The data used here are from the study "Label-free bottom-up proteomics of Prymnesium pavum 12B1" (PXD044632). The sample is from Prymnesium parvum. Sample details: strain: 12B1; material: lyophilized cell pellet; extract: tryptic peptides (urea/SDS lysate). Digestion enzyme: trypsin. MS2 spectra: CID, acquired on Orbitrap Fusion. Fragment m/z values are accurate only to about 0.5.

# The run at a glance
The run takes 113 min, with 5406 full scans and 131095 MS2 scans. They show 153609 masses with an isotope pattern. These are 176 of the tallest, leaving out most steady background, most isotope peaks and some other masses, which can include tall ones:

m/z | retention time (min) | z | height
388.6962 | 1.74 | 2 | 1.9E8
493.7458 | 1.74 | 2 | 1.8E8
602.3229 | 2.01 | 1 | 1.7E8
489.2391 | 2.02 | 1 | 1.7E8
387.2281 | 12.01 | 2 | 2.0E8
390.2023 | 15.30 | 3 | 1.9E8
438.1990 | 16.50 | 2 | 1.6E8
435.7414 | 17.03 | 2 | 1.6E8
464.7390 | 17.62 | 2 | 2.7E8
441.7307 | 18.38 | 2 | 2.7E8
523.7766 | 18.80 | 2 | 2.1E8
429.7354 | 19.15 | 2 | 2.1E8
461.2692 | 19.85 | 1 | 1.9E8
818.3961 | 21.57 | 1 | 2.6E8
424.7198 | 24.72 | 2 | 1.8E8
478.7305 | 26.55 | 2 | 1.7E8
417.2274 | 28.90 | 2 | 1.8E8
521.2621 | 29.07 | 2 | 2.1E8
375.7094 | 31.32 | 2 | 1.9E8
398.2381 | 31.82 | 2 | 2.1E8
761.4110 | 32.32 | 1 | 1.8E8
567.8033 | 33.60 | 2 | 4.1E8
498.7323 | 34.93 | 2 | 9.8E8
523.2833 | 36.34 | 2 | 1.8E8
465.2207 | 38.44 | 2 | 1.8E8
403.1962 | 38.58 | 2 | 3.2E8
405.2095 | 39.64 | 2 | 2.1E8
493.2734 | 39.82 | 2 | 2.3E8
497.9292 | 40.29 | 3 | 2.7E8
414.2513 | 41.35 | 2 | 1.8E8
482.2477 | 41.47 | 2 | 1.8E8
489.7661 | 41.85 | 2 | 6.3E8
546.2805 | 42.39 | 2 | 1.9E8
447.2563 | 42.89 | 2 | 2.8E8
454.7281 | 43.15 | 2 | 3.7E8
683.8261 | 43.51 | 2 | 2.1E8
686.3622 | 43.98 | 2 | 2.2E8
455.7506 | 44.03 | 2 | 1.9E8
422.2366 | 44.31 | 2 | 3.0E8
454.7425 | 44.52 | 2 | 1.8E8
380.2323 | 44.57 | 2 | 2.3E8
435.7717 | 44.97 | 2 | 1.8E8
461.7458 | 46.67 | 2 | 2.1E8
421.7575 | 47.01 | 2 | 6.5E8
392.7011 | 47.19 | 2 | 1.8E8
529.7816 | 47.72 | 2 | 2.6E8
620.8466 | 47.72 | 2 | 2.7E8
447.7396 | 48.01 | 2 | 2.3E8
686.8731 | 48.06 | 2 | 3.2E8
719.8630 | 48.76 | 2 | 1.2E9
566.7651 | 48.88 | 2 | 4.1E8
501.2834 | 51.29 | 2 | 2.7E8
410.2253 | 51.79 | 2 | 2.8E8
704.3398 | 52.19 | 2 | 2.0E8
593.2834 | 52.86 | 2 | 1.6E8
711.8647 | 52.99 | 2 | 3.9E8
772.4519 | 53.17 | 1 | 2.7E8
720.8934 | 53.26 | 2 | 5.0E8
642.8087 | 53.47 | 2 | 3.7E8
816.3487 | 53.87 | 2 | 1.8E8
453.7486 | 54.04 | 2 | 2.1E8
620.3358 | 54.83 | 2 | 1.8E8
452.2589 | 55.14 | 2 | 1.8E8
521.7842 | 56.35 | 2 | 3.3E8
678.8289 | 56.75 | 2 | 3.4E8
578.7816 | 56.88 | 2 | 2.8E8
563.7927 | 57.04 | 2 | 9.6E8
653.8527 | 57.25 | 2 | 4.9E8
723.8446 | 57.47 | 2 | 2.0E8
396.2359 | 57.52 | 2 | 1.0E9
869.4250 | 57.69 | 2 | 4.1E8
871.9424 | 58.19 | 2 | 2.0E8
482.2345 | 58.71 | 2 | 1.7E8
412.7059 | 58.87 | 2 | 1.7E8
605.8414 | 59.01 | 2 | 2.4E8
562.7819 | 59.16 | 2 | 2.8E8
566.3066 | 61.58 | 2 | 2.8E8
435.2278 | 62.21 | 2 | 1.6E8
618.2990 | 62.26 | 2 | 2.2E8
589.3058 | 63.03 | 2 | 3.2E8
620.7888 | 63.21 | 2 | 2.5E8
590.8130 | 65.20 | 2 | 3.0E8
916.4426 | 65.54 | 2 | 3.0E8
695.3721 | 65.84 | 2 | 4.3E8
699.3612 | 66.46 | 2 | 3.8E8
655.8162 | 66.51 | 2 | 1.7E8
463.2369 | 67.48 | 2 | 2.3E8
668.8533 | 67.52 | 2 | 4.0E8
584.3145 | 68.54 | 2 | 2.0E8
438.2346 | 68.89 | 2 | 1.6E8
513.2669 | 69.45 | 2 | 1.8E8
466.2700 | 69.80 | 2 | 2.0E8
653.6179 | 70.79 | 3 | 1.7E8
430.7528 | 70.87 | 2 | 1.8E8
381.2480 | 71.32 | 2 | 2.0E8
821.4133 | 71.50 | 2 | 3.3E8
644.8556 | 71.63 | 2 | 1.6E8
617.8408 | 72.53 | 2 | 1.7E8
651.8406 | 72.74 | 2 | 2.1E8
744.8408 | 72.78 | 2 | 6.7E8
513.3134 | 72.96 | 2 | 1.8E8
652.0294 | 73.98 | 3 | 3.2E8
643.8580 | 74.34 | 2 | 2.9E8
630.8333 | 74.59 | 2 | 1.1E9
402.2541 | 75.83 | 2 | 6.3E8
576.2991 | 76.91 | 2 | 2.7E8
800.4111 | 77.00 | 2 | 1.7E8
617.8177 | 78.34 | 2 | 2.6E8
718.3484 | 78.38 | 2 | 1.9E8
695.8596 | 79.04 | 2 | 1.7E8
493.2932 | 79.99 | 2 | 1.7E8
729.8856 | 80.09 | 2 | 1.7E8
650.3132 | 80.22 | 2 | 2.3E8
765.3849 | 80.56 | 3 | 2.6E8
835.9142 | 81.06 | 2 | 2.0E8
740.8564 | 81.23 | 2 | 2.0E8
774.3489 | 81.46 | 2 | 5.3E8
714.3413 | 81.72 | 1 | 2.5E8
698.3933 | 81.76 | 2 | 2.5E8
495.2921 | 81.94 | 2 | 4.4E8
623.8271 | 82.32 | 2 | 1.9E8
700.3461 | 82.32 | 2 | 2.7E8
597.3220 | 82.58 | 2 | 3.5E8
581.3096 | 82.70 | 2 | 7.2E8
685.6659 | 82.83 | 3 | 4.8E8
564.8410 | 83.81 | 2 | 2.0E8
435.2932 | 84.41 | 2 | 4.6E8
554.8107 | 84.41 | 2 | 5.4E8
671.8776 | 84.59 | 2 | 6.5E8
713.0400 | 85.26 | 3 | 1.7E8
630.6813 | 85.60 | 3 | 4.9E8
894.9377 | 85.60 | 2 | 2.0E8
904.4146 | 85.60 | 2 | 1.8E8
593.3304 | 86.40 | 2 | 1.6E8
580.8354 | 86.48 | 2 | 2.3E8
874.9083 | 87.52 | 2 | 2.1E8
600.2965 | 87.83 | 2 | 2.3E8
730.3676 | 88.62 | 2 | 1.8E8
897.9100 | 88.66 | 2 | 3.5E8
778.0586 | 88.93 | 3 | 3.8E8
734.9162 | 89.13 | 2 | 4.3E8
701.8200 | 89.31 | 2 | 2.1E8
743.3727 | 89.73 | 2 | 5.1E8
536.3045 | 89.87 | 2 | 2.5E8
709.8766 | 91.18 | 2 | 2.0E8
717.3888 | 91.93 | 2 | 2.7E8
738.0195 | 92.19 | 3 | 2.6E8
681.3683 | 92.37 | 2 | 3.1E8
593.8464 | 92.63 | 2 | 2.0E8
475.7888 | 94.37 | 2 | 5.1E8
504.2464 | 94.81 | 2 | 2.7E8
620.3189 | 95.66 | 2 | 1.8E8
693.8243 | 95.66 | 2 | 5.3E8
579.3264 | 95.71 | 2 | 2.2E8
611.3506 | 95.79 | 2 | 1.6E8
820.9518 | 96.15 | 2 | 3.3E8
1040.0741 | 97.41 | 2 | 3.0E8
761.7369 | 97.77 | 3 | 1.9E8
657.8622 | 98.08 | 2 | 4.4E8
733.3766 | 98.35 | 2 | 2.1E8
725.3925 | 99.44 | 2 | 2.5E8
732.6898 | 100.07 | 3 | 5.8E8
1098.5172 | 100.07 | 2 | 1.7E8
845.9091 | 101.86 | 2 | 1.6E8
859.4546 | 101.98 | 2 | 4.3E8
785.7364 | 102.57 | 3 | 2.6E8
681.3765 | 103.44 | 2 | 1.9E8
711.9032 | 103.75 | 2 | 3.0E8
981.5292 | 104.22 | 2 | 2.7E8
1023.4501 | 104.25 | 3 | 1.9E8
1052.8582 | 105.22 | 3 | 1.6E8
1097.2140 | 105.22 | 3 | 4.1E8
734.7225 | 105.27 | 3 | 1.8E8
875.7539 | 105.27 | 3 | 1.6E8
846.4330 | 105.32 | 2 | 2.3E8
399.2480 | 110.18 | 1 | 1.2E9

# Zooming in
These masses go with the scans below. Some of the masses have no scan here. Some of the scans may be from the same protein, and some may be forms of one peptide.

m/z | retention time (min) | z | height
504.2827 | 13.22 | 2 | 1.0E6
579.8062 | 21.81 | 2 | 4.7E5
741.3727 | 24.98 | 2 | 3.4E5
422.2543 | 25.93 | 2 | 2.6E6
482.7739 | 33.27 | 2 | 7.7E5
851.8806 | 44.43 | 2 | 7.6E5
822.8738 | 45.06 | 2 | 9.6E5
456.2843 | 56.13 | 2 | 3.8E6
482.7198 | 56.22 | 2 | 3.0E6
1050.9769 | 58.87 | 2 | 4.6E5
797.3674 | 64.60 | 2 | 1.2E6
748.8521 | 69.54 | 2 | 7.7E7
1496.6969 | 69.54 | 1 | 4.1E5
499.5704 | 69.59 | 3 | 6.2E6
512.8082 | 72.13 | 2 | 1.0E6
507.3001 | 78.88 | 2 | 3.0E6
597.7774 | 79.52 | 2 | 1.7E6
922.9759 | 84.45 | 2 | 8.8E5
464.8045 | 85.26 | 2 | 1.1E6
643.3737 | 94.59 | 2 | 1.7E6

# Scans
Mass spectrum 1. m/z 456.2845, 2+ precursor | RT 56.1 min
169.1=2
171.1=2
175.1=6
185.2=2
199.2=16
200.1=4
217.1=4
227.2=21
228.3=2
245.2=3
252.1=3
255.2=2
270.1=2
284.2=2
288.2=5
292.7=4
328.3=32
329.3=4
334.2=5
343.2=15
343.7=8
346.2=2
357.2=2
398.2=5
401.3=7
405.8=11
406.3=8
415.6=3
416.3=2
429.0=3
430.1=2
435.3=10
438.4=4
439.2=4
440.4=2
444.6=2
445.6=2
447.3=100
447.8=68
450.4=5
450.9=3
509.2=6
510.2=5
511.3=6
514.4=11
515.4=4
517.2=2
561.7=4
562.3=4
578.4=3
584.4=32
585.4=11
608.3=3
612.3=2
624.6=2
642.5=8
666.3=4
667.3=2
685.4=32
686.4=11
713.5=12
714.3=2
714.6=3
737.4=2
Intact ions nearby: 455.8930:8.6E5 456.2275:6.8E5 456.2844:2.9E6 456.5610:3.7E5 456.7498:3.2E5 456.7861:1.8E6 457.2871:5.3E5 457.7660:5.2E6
Fragment matches: 175.1 y1; 288.2 y2; 401.3 y3; 514.4 y4; 642.5 y5; 713.5 y6; 405.8 y7++; 199.2 b2; 398.2 b4; 511.3 b5; 737.4 b7; 252.1 b3-H2O; 171.1 a2; 447.3 precursor-H2O++; 515.4 y4 iso1
Top candidate: TPAQILIR (99%)

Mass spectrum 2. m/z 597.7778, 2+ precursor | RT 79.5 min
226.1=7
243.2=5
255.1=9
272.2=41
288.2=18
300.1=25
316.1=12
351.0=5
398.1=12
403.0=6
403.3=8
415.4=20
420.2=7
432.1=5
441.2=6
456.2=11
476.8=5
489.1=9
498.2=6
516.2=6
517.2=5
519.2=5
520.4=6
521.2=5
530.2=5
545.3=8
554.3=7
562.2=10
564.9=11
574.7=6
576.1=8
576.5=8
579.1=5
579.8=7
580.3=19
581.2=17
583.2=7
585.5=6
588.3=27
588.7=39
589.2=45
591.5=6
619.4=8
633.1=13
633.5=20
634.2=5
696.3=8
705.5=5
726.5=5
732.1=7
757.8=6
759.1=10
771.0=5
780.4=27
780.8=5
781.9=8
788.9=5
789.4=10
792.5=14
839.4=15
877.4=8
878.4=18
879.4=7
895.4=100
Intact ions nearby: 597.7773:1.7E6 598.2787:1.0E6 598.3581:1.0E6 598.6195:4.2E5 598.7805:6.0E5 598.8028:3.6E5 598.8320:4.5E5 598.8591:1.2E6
Fragment matches: 432.1 y3; 489.1 y4; 576.1 y5; 633.5 y6; 780.4 y7; 895.4 y8; 300.1 b2; 415.4 b3; 562.2 b4; 619.4 b5; 877.4 y8-H2O; 878.4 y8-NH3; 272.2 a2; 589.2 precursor-H2O++; 879.4 y8-NH3 iso1
Top candidate: WLDFGSGQER (99%)

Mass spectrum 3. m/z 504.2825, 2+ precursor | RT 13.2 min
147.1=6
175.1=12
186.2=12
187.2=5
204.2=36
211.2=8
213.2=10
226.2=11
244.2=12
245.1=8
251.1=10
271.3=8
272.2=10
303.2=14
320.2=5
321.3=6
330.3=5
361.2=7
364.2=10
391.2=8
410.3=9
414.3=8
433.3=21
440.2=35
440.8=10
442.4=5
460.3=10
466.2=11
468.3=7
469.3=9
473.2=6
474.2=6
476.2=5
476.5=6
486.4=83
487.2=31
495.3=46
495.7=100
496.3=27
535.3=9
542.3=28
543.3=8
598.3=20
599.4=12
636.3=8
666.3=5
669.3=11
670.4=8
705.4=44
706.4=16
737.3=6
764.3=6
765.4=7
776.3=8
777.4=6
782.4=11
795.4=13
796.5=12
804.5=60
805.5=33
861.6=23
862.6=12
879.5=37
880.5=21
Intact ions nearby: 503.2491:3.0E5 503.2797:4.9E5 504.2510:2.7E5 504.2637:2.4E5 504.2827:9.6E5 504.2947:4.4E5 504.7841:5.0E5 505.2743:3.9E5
Fragment matches: 147.1 y1; 204.2 y2; 303.2 y3; 466.2 y4; 414.3 b4; 542.3 b5; 705.4 b6; 804.5 b7; 861.6 b8; 186.2 a2 or y2-H2O; 495.7 precursor-H2O++; 543.3 b5 iso1; 706.4 b6 iso1; 805.5 b7 iso1; 862.6 b8 iso1
Top candidate: RGTVQYVGK (70%) or something else (30%)

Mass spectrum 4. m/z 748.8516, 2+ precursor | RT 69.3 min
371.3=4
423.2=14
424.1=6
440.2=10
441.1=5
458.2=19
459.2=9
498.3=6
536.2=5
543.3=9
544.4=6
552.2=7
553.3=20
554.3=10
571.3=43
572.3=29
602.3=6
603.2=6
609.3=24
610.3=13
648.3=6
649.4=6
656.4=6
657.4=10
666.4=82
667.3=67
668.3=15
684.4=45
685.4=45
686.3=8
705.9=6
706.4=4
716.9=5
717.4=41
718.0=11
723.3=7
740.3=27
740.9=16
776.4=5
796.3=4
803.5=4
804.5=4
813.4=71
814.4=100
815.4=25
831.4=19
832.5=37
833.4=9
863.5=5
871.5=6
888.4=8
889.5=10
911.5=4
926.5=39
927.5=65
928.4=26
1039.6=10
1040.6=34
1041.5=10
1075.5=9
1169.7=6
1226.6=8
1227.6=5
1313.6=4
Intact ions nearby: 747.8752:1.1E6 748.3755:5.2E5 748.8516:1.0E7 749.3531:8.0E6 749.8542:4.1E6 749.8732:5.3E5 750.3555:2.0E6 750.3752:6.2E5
Fragment matches: 423.2 y3; 609.3 y4; 813.4 y6; 927.5 y7; 1040.6 y8; 888.4 b8; 796.3 y6-NH3; 440.2 b4-NH3; 552.2 b5-H2O; 666.4 b6-H2O; 723.3 b7-H2O; 1169.7 b10-H2O; 684.4 y11++ or b6; 610.3 y4 iso1; 928.4 y7 iso1; 1041.5 y8 iso1
Top candidate: EDDPLNGFWIYK (99%)

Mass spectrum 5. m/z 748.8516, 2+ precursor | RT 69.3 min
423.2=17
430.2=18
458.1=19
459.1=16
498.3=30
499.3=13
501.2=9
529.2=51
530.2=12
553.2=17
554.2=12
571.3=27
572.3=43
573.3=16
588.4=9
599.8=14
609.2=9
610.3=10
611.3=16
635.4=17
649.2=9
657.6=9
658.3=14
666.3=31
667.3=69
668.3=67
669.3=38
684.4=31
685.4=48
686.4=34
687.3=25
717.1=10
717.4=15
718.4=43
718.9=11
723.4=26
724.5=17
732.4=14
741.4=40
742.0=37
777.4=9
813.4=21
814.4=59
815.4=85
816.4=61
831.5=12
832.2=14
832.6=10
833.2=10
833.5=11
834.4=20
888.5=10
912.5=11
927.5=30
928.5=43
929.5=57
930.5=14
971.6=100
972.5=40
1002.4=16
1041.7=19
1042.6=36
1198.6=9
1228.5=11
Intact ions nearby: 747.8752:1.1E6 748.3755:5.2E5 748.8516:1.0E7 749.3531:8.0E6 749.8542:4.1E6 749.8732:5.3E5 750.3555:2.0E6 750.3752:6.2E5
Same precursor as scan 4 and at about the same time. The peaks in common include that scan's b8, y3, y4, y6 and y7.
Fragment matches: 423.2 y3; 609.2 y4; 813.4 y6; 927.5 y7; 684.4 b6; 741.4 b7; 888.5 b8; 666.3 b6-H2O; 723.4 b7-H2O
Top candidate: EDDPLNGFWIYK (90%)

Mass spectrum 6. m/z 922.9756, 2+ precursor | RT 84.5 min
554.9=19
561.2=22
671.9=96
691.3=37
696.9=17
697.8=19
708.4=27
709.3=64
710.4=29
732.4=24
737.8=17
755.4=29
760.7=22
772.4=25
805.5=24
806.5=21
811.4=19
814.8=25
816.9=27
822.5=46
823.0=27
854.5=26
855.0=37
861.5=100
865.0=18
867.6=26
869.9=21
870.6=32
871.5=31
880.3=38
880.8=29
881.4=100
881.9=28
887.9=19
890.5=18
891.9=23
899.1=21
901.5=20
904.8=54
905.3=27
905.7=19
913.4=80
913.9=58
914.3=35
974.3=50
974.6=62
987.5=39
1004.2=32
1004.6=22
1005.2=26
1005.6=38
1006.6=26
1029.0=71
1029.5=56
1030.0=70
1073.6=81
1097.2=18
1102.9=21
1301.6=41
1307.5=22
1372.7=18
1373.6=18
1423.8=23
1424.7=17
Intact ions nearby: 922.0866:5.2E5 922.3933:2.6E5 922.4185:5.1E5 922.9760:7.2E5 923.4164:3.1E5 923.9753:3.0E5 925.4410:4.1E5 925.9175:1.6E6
Fragment matches: 861.5 y8; 974.6 y9; 1073.6 y10; 1301.6 y12; 816.9 y15++; 772.4 b7; 755.4 b7-NH3; 854.5 b8-NH3; 913.9 precursor-H2O++
Top candidate: LVNGC(+57.02)DIVINETGTAIR (90%)

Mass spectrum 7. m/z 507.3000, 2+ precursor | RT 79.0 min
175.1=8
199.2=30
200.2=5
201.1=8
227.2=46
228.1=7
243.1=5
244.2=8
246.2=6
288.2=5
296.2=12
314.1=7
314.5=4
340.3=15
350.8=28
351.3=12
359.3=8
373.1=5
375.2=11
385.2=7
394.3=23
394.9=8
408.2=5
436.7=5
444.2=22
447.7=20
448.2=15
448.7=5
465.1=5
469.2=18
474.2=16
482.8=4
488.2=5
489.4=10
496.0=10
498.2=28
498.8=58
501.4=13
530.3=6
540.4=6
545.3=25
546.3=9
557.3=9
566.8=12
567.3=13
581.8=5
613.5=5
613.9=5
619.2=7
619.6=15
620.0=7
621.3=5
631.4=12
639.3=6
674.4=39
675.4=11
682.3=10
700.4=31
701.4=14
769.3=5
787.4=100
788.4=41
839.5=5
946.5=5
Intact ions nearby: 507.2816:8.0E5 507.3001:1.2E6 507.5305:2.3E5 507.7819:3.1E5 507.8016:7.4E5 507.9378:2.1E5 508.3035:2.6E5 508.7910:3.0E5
Fragment matches: 175.1 y1; 246.2 y2; 359.3 y3; 474.2 y4; 545.3 y5; 674.4 y6; 787.4 y7; 394.3 y7++; 227.2 b2; 340.3 b3; 469.2 b4; 540.4 b5; 839.5 b8; 199.2 a2; 498.2 precursor-H2O++; 546.3 y5 iso1; 675.4 y6 iso1; 788.4 y7 iso1
Top candidate: LLLEADLAR (99%)

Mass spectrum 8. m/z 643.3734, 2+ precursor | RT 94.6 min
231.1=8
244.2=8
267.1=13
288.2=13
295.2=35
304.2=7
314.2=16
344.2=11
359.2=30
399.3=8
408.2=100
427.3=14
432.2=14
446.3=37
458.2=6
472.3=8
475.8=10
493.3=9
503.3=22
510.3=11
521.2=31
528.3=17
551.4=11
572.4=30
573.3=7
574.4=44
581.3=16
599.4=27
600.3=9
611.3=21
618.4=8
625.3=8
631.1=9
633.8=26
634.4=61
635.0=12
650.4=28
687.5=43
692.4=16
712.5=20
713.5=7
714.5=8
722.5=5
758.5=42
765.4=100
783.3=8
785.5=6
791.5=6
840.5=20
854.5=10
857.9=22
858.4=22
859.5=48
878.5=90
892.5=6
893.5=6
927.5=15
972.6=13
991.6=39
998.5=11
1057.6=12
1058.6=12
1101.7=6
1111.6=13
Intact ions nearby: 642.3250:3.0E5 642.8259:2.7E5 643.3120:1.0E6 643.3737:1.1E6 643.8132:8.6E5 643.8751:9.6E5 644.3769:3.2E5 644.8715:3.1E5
Fragment matches: 288.2 y2; 359.2 y3; 446.3 y4; 574.4 y5; 687.5 y6; 344.2 y6++; 758.5 y7; 859.5 y8; 972.6 y9; 1101.7 y10; 551.4 y10++; 314.2 b3; 427.3 b4; 528.3 b5; 599.4 b6; 712.5 b7; 840.5 b8; 927.5 b9; 998.5 b10; 1111.6 b11; 510.3 b5-H2O; 581.3 b6-H2O; 399.3 a4; 634.4 precursor-H2O++; 600.3 b6 iso1; 713.5 b7 iso1
Top candidate: LAELTALQSALR (99%)

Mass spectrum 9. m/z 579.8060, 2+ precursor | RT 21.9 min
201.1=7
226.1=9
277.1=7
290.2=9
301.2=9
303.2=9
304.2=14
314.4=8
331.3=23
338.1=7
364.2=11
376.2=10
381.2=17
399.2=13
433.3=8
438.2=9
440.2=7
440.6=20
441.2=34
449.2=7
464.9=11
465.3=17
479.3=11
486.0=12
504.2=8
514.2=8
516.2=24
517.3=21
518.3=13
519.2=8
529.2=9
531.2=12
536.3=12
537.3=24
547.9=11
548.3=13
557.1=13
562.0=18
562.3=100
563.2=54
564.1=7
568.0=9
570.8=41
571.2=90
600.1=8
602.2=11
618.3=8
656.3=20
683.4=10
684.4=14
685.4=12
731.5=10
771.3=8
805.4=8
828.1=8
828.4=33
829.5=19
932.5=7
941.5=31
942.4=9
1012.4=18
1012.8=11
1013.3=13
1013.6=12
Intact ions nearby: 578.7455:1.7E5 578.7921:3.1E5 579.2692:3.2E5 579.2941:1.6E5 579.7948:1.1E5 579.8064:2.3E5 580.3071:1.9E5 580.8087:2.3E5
Fragment matches: 331.3 y3; 531.2 y5; 602.2 y6; 731.5 y7; 828.4 b8; 941.5 b9; 1012.4 b10; 201.1 y2-NH3; 514.2 y5-NH3; 571.2 precursor-H2O++; 829.5 b8 iso1; 942.4 b9 iso1
Top candidate: ARAEEAAELAK (80%) or something else (20%)

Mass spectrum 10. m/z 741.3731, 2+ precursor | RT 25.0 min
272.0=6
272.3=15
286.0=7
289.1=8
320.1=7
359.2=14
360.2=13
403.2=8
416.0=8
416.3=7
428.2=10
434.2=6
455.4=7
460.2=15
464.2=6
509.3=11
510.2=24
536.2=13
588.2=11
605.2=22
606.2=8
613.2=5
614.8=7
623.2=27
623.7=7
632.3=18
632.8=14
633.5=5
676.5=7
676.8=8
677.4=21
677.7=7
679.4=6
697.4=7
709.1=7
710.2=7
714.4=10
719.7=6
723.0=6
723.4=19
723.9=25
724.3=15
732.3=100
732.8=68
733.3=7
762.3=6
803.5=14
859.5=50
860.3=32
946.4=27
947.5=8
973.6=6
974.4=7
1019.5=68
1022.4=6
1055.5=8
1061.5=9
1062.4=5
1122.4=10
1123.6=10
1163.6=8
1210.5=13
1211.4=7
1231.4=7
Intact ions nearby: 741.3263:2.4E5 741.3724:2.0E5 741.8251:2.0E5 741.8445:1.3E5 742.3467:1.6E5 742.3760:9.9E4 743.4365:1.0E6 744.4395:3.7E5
Fragment matches: 803.5 y7; 973.6 y9; 509.3 b6; 679.4 b8; 1122.4 b12; 762.3 b9-H2O; 732.3 precursor-H2O++
Top candidate: (+42.01)-SHGGGAAVTLNDGRK (85%) or something else (15%)

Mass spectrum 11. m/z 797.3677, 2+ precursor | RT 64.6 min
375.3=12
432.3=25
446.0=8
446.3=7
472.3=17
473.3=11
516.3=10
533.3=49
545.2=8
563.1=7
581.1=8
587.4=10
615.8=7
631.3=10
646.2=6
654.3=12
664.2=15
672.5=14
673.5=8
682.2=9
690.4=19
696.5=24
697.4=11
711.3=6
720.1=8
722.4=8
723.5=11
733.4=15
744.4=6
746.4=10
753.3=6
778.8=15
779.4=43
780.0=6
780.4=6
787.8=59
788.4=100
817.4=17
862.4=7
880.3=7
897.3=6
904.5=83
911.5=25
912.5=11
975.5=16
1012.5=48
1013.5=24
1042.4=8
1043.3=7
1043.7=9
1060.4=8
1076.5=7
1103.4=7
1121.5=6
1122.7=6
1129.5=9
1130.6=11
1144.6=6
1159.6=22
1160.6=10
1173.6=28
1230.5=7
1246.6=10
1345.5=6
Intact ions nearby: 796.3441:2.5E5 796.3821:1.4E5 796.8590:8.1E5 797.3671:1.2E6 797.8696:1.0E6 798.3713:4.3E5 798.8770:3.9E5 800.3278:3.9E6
Fragment matches: 516.3 y4; 631.3 y5; 746.4 y6; 817.4 y7; 904.5 y8; 975.5 y9; 1076.5 y10; 1173.6 y11; 587.4 y11++; 615.8 y12++; 1345.5 y13; 690.4 b7; 1060.4 b11-H2O; 788.4 precursor-H2O++
Top candidate: FTDGPTASADDELVR (99%)

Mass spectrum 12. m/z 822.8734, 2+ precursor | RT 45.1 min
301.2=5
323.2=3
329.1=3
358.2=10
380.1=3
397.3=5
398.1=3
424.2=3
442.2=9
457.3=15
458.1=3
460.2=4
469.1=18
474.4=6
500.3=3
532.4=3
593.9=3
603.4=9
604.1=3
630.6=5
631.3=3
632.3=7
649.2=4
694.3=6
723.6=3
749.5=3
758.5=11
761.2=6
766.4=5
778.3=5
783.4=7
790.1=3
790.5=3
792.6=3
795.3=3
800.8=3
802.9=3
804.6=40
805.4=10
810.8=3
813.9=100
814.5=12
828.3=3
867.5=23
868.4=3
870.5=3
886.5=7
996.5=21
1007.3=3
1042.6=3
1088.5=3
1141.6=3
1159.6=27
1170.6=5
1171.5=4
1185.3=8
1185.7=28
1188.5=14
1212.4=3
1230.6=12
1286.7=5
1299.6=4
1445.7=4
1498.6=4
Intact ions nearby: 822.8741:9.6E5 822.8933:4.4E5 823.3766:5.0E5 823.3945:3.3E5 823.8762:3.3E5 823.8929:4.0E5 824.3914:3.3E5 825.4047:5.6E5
Fragment matches: 474.4 y4; 603.4 y5; 766.4 y6; 867.5 y7; 996.5 y8; 1159.6 y9; 1230.6 y10; 1445.7 y12; 723.6 y12++; 649.2 b6; 778.3 b7; 1042.6 b9; 1171.5 b10; 1299.6 b11; 1498.6 b13; 457.3 y4-NH3; 749.5 y6-NH3; 1141.6 y9-H2O; 397.3 b4-H2O; 469.1 b5-NH3; 631.3 b6-H2O; 632.3 b6-NH3; 813.9 precursor-H2O++; 868.4 y7 iso1
Top candidate: QASQAYETYEQQAK (99%)

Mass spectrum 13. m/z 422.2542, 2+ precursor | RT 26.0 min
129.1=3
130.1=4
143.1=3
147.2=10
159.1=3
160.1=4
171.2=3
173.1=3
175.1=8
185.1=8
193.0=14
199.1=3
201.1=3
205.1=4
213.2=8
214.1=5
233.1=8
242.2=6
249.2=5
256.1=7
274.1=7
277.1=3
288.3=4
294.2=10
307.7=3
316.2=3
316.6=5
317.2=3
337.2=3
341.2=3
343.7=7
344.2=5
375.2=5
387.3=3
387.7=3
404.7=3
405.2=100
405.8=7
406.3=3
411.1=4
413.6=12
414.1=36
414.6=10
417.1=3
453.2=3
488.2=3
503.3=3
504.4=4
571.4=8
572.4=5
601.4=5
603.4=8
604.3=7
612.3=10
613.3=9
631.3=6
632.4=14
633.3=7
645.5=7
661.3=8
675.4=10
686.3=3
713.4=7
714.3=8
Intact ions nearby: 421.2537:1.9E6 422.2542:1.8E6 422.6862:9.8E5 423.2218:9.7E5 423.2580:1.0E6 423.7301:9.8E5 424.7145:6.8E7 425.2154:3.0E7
Fragment matches: no assignments
Top candidate: no confident match

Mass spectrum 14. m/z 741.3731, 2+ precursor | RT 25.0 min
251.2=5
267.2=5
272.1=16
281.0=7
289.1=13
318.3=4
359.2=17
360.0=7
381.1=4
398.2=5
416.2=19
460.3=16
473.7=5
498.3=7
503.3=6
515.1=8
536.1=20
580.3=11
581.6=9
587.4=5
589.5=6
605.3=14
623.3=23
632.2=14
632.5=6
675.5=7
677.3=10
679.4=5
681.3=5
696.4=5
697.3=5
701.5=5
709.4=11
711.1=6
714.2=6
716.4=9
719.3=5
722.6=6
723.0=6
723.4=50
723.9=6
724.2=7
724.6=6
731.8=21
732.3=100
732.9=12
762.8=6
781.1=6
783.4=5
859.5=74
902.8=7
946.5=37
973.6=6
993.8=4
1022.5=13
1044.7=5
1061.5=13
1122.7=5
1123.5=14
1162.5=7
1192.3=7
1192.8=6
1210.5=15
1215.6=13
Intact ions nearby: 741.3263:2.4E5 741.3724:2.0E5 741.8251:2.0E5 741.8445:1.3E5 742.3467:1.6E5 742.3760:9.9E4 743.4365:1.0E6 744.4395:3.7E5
Same precursor as scan 10 and at about the same time. Shared peaks include that scan's b8, b12 and y9.
Fragment matches: 589.5 y5; 973.6 y9; 1044.7 y10; 1215.6 y13; 677.3 y14++; 267.2 b2; 381.1 b4; 580.3 b7; 679.4 b8; 1122.7 b12; 1162.5 b13-NH3; 732.3 precursor-H2O++
Top candidate: (+42.01)-SHGGGAAVTLNDGRK (99%)

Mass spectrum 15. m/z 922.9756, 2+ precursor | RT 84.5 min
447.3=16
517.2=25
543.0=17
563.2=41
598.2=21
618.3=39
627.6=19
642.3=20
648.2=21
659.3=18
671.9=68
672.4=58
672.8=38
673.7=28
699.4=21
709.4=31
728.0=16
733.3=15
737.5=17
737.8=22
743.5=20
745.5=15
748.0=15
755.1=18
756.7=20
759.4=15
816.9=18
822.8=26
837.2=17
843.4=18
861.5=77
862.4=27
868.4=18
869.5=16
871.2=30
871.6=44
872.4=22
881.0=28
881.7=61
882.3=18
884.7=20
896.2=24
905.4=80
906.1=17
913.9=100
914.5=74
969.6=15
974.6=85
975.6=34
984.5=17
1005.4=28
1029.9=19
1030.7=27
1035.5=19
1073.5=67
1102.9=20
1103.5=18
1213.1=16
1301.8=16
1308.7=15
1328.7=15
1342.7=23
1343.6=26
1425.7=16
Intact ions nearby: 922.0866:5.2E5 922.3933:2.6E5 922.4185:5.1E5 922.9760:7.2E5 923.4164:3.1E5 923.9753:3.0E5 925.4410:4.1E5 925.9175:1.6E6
The same precursor as scan 6 and at about the same time. The peaks in common include scan 6's y8, y9, y10, y12 and y15++.
Fragment matches: 517.2 y5; 618.3 y6; 861.5 y8; 974.6 y9; 1073.5 y10; 1301.8 y12; 816.9 y15++; 659.3 b6; 871.6 b8; 984.5 b9; 1328.7 b12; 642.3 b6-NH3; 843.4 y8-H2O or a8; 913.9 precursor-H2O++; 862.4 y8 iso1; 872.4 b8 iso1; 975.6 y9 iso1
Top candidate: LVNGC(+57.02)DIVINETGTAIR (99%)

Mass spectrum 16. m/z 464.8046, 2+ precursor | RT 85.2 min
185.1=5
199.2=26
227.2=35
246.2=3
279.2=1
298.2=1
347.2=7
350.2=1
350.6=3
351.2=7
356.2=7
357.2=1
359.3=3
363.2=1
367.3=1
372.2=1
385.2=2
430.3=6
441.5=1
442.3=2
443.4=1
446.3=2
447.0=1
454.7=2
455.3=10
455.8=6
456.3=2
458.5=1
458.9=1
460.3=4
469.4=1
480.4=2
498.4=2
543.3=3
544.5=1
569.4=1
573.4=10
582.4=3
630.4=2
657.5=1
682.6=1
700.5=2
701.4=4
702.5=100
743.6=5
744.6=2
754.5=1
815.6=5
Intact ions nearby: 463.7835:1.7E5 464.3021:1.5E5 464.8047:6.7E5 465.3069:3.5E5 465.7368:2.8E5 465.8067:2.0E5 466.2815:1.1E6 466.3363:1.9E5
Fragment matches: 246.2 y2; 347.2 y3; 460.3 y4; 573.4 y5; 702.5 y6; 815.6 y7; 227.2 b2; 356.2 b3; 582.4 b5; 199.2 a2; 455.3 precursor-H2O++; 357.2 b3 iso1
Top candidate: LLELITVK (99%)

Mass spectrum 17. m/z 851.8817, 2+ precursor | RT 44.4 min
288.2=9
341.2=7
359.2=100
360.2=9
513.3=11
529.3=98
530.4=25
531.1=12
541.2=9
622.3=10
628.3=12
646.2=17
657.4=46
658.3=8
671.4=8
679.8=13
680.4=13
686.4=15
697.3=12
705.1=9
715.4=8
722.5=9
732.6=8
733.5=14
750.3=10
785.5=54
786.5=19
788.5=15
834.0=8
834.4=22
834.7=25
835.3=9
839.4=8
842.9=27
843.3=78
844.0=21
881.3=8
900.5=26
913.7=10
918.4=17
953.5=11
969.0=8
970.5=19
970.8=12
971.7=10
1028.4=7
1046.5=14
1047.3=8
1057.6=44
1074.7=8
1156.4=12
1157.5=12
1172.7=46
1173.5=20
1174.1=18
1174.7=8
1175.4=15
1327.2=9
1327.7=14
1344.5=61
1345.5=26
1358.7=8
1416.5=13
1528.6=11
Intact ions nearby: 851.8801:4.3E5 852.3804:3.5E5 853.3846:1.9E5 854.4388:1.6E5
Fragment matches: 288.2 y2; 359.2 y3; 529.3 y5; 657.4 y6; 785.5 y7; 913.7 y8; 970.5 y9; 1057.6 y10; 1172.7 y11; 1358.7 y13; 679.8 y13++; 531.1 b6; 646.2 b7; 918.4 b10; 1046.5 b11; 1344.5 b14; 1528.6 b16; 341.2 y3-H2O; 953.5 y9-NH3; 513.3 b6-H2O; 628.3 b7-H2O; 1028.4 b11-H2O; 1156.4 b12-H2O; 843.3 precursor-H2O++; 360.2 y3 iso1; 530.4 y5 iso1; 658.3 y6 iso1; 786.5 y7 iso1; 1173.5 y11 iso1; 1345.5 b14 iso1
Top candidate: GGDDGEDSGQQQGIALR (99%)

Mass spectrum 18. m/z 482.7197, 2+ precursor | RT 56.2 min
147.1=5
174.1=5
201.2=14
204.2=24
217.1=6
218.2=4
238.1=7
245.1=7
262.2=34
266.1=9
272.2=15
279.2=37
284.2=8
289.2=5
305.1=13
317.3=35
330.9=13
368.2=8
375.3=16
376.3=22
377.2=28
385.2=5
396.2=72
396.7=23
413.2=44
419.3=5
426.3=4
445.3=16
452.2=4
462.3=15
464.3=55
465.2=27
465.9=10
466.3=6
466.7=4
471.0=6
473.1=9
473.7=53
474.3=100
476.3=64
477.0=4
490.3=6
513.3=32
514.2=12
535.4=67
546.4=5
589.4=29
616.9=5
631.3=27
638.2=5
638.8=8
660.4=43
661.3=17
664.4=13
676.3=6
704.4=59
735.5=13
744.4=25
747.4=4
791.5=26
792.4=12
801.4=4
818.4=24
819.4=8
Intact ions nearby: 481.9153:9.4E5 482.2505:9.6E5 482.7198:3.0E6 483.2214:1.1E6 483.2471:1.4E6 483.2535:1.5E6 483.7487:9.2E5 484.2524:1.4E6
Fragment matches: 147.1 y1; 218.2 y2; 289.2 y3; 376.3 y4; 513.3 y5; 660.4 y6; 330.9 y6++; 791.5 y7; 396.2 y7++; 174.1 b1; 305.1 b2; 452.2 b3; 589.4 b4; 676.3 b5; 747.4 b6; 818.4 b7; 201.2 y2-NH3; 272.2 y3-NH3; 473.7 precursor-H2O++; 514.2 y5 iso1; 661.3 y6 iso1; 792.4 y7 iso1; 819.4 b7 iso1
Top candidate: (+42.01)-MMFHSAAK (99%)

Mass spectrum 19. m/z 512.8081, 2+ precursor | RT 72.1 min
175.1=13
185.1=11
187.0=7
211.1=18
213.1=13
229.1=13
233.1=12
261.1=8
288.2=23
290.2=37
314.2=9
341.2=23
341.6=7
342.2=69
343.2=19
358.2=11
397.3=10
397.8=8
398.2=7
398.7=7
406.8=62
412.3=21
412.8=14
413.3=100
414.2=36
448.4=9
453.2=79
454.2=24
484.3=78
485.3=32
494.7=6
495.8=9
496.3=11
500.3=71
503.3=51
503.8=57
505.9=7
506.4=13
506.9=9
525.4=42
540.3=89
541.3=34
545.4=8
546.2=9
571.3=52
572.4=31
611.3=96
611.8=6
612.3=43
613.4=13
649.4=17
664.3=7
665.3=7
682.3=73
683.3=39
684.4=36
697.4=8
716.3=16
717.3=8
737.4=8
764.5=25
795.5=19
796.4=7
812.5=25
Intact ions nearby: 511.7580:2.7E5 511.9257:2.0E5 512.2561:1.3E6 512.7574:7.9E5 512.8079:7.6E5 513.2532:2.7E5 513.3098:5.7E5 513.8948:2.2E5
Fragment matches: 175.1 y1; 288.2 y2; 500.3 y4; 613.4 y5; 684.4 y6; 812.5 y7; 406.8 y7++; 213.1 b2; 341.2 b3; 412.3 b4; 525.4 b5; 737.4 b7; 795.5 y7-NH3; 185.1 a2; 503.8 precursor-H2O++; 796.4 y7-NH3 iso1
Top candidate: LVQALPDLR (99%)

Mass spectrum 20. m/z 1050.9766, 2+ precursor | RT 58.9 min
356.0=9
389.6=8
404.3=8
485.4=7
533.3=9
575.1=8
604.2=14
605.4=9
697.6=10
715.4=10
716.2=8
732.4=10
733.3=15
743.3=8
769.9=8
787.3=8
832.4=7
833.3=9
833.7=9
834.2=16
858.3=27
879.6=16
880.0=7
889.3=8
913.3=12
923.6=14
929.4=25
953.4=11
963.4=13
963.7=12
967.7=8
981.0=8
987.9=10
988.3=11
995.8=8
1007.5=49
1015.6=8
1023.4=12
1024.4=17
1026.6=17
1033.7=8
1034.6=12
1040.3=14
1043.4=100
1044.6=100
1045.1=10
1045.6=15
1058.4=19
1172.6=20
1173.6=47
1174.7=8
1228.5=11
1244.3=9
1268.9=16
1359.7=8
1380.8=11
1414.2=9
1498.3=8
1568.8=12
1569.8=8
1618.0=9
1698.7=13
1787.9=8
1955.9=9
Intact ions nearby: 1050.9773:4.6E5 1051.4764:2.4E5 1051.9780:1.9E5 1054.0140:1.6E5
Fragment matches: 404.3 y3; 533.3 y4; 604.2 y5; 732.4 y6; 833.3 y7; 1043.4 y9; 1172.6 y10; 1015.6 y19++; 356.0 b5; 485.4 b6; 743.3 b8; 858.3 b9; 929.4 b10; 1058.4 b11; 1568.8 b16; 1040.3 b11-H2O; 715.4 a8 or y6-NH3; 1569.8 b16 iso1
Top candidate: AAAAAEEEDAEPLTQAEQEK (99%)

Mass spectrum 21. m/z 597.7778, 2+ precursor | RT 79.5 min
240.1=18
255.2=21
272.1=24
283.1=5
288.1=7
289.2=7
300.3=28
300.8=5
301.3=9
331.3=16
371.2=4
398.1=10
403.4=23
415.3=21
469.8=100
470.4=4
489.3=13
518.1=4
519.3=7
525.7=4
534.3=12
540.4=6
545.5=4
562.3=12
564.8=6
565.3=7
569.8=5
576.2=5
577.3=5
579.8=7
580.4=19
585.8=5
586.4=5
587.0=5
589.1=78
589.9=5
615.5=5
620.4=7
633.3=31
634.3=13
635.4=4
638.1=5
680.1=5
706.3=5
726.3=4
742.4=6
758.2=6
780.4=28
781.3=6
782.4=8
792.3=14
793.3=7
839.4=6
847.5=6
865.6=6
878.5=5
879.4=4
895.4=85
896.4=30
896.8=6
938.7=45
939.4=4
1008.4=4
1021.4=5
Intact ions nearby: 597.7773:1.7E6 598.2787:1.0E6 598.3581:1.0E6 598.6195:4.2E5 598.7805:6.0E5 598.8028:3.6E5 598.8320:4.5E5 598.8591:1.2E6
Same precursor as scan 2 and at about the same time. Shared peaks include scan 2's b2, b3, b4, y4, y5, y6, y7 and y8.
Fragment matches: 489.3 y4; 576.2 y5; 633.3 y6; 780.4 y7; 895.4 y8; 1008.4 y9; 300.3 b2; 415.3 b3; 562.3 b4; 706.3 b6; 272.1 a2; 534.3 a4; 589.1 precursor-H2O++; 634.3 y6 iso1; 781.3 y7 iso1; 896.4 y8 iso1
Top candidate: WLDFGSGQER (99%)

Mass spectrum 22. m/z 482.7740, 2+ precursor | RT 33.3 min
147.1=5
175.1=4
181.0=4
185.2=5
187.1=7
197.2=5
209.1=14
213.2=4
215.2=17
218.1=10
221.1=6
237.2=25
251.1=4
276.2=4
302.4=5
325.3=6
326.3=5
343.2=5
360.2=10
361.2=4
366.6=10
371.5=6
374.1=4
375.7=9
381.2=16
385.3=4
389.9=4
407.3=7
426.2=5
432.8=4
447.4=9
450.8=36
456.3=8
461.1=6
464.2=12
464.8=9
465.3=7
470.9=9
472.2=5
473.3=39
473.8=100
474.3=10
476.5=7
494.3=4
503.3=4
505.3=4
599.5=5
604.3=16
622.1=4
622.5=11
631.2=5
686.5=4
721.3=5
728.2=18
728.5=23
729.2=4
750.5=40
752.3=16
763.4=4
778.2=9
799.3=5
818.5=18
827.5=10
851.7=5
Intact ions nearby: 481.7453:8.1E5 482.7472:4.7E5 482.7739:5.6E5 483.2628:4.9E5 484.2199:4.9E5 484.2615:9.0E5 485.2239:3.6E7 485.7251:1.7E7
Fragment matches: 147.1 y1; 218.1 y2; 381.2 y3; 494.3 y4; 622.5 y5; 750.5 y6; 375.7 y6++; 426.2 y7++; 215.2 b2; 343.2 b3; 818.5 b7; 604.3 y5-H2O; 197.2 b2-H2O; 325.3 b3-H2O; 187.1 a2; 473.8 precursor-H2O++
Top candidate: LTQQLYAK (95%)

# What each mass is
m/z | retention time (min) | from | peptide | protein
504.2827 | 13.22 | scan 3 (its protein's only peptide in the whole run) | RGTVQYVGK (uncertain) | CAP-Gly domain-containing protein (A0AB34JHY7), if the peptide is right (rests on one peptide)
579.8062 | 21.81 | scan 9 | ARAEEAAELAK (uncertain) | Uncharacterized protein (A0AB34IMC6), if the peptide is right
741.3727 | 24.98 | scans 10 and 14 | (+42.01)-SHGGGAAVTLNDGRK | NADP-dependent oxidoreductase domain-containing protein (A0AB34JMG1)
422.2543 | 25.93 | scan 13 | unknown | -
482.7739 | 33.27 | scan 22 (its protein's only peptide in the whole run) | LTQQLYAK | TLC domain-containing protein (A0AB34JG28) (rests on one peptide)
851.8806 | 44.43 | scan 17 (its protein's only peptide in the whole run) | GGDDGEDSGQQQGIALR | C3H1-type domain-containing protein (A0AB34K7Q1) (rests on one peptide)
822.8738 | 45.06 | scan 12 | QASQAYETYEQQAK | Uncharacterized protein (A0AB34IMC6)
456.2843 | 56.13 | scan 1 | TPAQILIR | NADP-dependent oxidoreductase domain-containing protein (A0AB34JMG1)
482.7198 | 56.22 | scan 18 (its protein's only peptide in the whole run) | (+42.01)-MMFHSAAK | Uncharacterized protein (A0AB34K4Q8) (rests on one peptide)
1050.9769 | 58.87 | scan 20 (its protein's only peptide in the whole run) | AAAAAEEEDAEPLTQAEQEK | Uncharacterized protein (A0AB34J3F5) (rests on one peptide)
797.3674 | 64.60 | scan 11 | FTDGPTASADDELVR | NYN domain-containing protein (A0AB34IN28)
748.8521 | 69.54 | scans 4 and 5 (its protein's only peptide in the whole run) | EDDPLNGFWIYK | Hexosyltransferase (A0AB34J1B2) (rests on one peptide)
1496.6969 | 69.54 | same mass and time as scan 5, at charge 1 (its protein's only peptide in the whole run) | EDDPLNGFWIYK | Hexosyltransferase (A0AB34J1B2) (rests on one peptide)
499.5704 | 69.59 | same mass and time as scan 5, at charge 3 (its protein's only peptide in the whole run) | EDDPLNGFWIYK | Hexosyltransferase (A0AB34J1B2) (rests on one peptide)
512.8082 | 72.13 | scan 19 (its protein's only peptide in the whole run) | LVQALPDLR | MI domain-containing protein (A0AB34IN14) (rests on one peptide)
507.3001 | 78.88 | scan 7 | LLLEADLAR | Uncharacterized protein (A0AB34J5W9)
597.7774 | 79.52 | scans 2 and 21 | WLDFGSGQER | Uncharacterized protein (A0AB34J5W9)
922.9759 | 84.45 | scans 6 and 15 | LVNGC(+57.02)DIVINETGTAIR | RNA 3'-terminal-phosphate cyclase (ATP) (A0AB34KAE2)
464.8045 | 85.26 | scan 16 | LLELITVK | Uncharacterized protein (A0AB34IMC6)
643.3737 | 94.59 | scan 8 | LAELTALQSALR | Uncharacterized protein (A0AB34IMC6)

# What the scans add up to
- Scans 1, 10 and 14: 2 peptides of NADP-dependent oxidoreductase domain-containing protein (AB1Y20_017853, A0AB34JMG1). These scans cover residues 2-16 and 236-243 of its 316 residues.
- Scans 2, 7 and 21: 2 peptides of Uncharacterized protein (AB1Y20_003860, A0AB34J5W9). These scans cover residues 131-139 and 291-300 of its 336 residues.
- Scans 8, 12 and 16: 3 peptides of Uncharacterized protein (AB1Y20_011252, A0AB34IMC6). These scans cover residues 303-314, 357-364 and 507-520 of its 599 residues. Scan 9 may belong here too.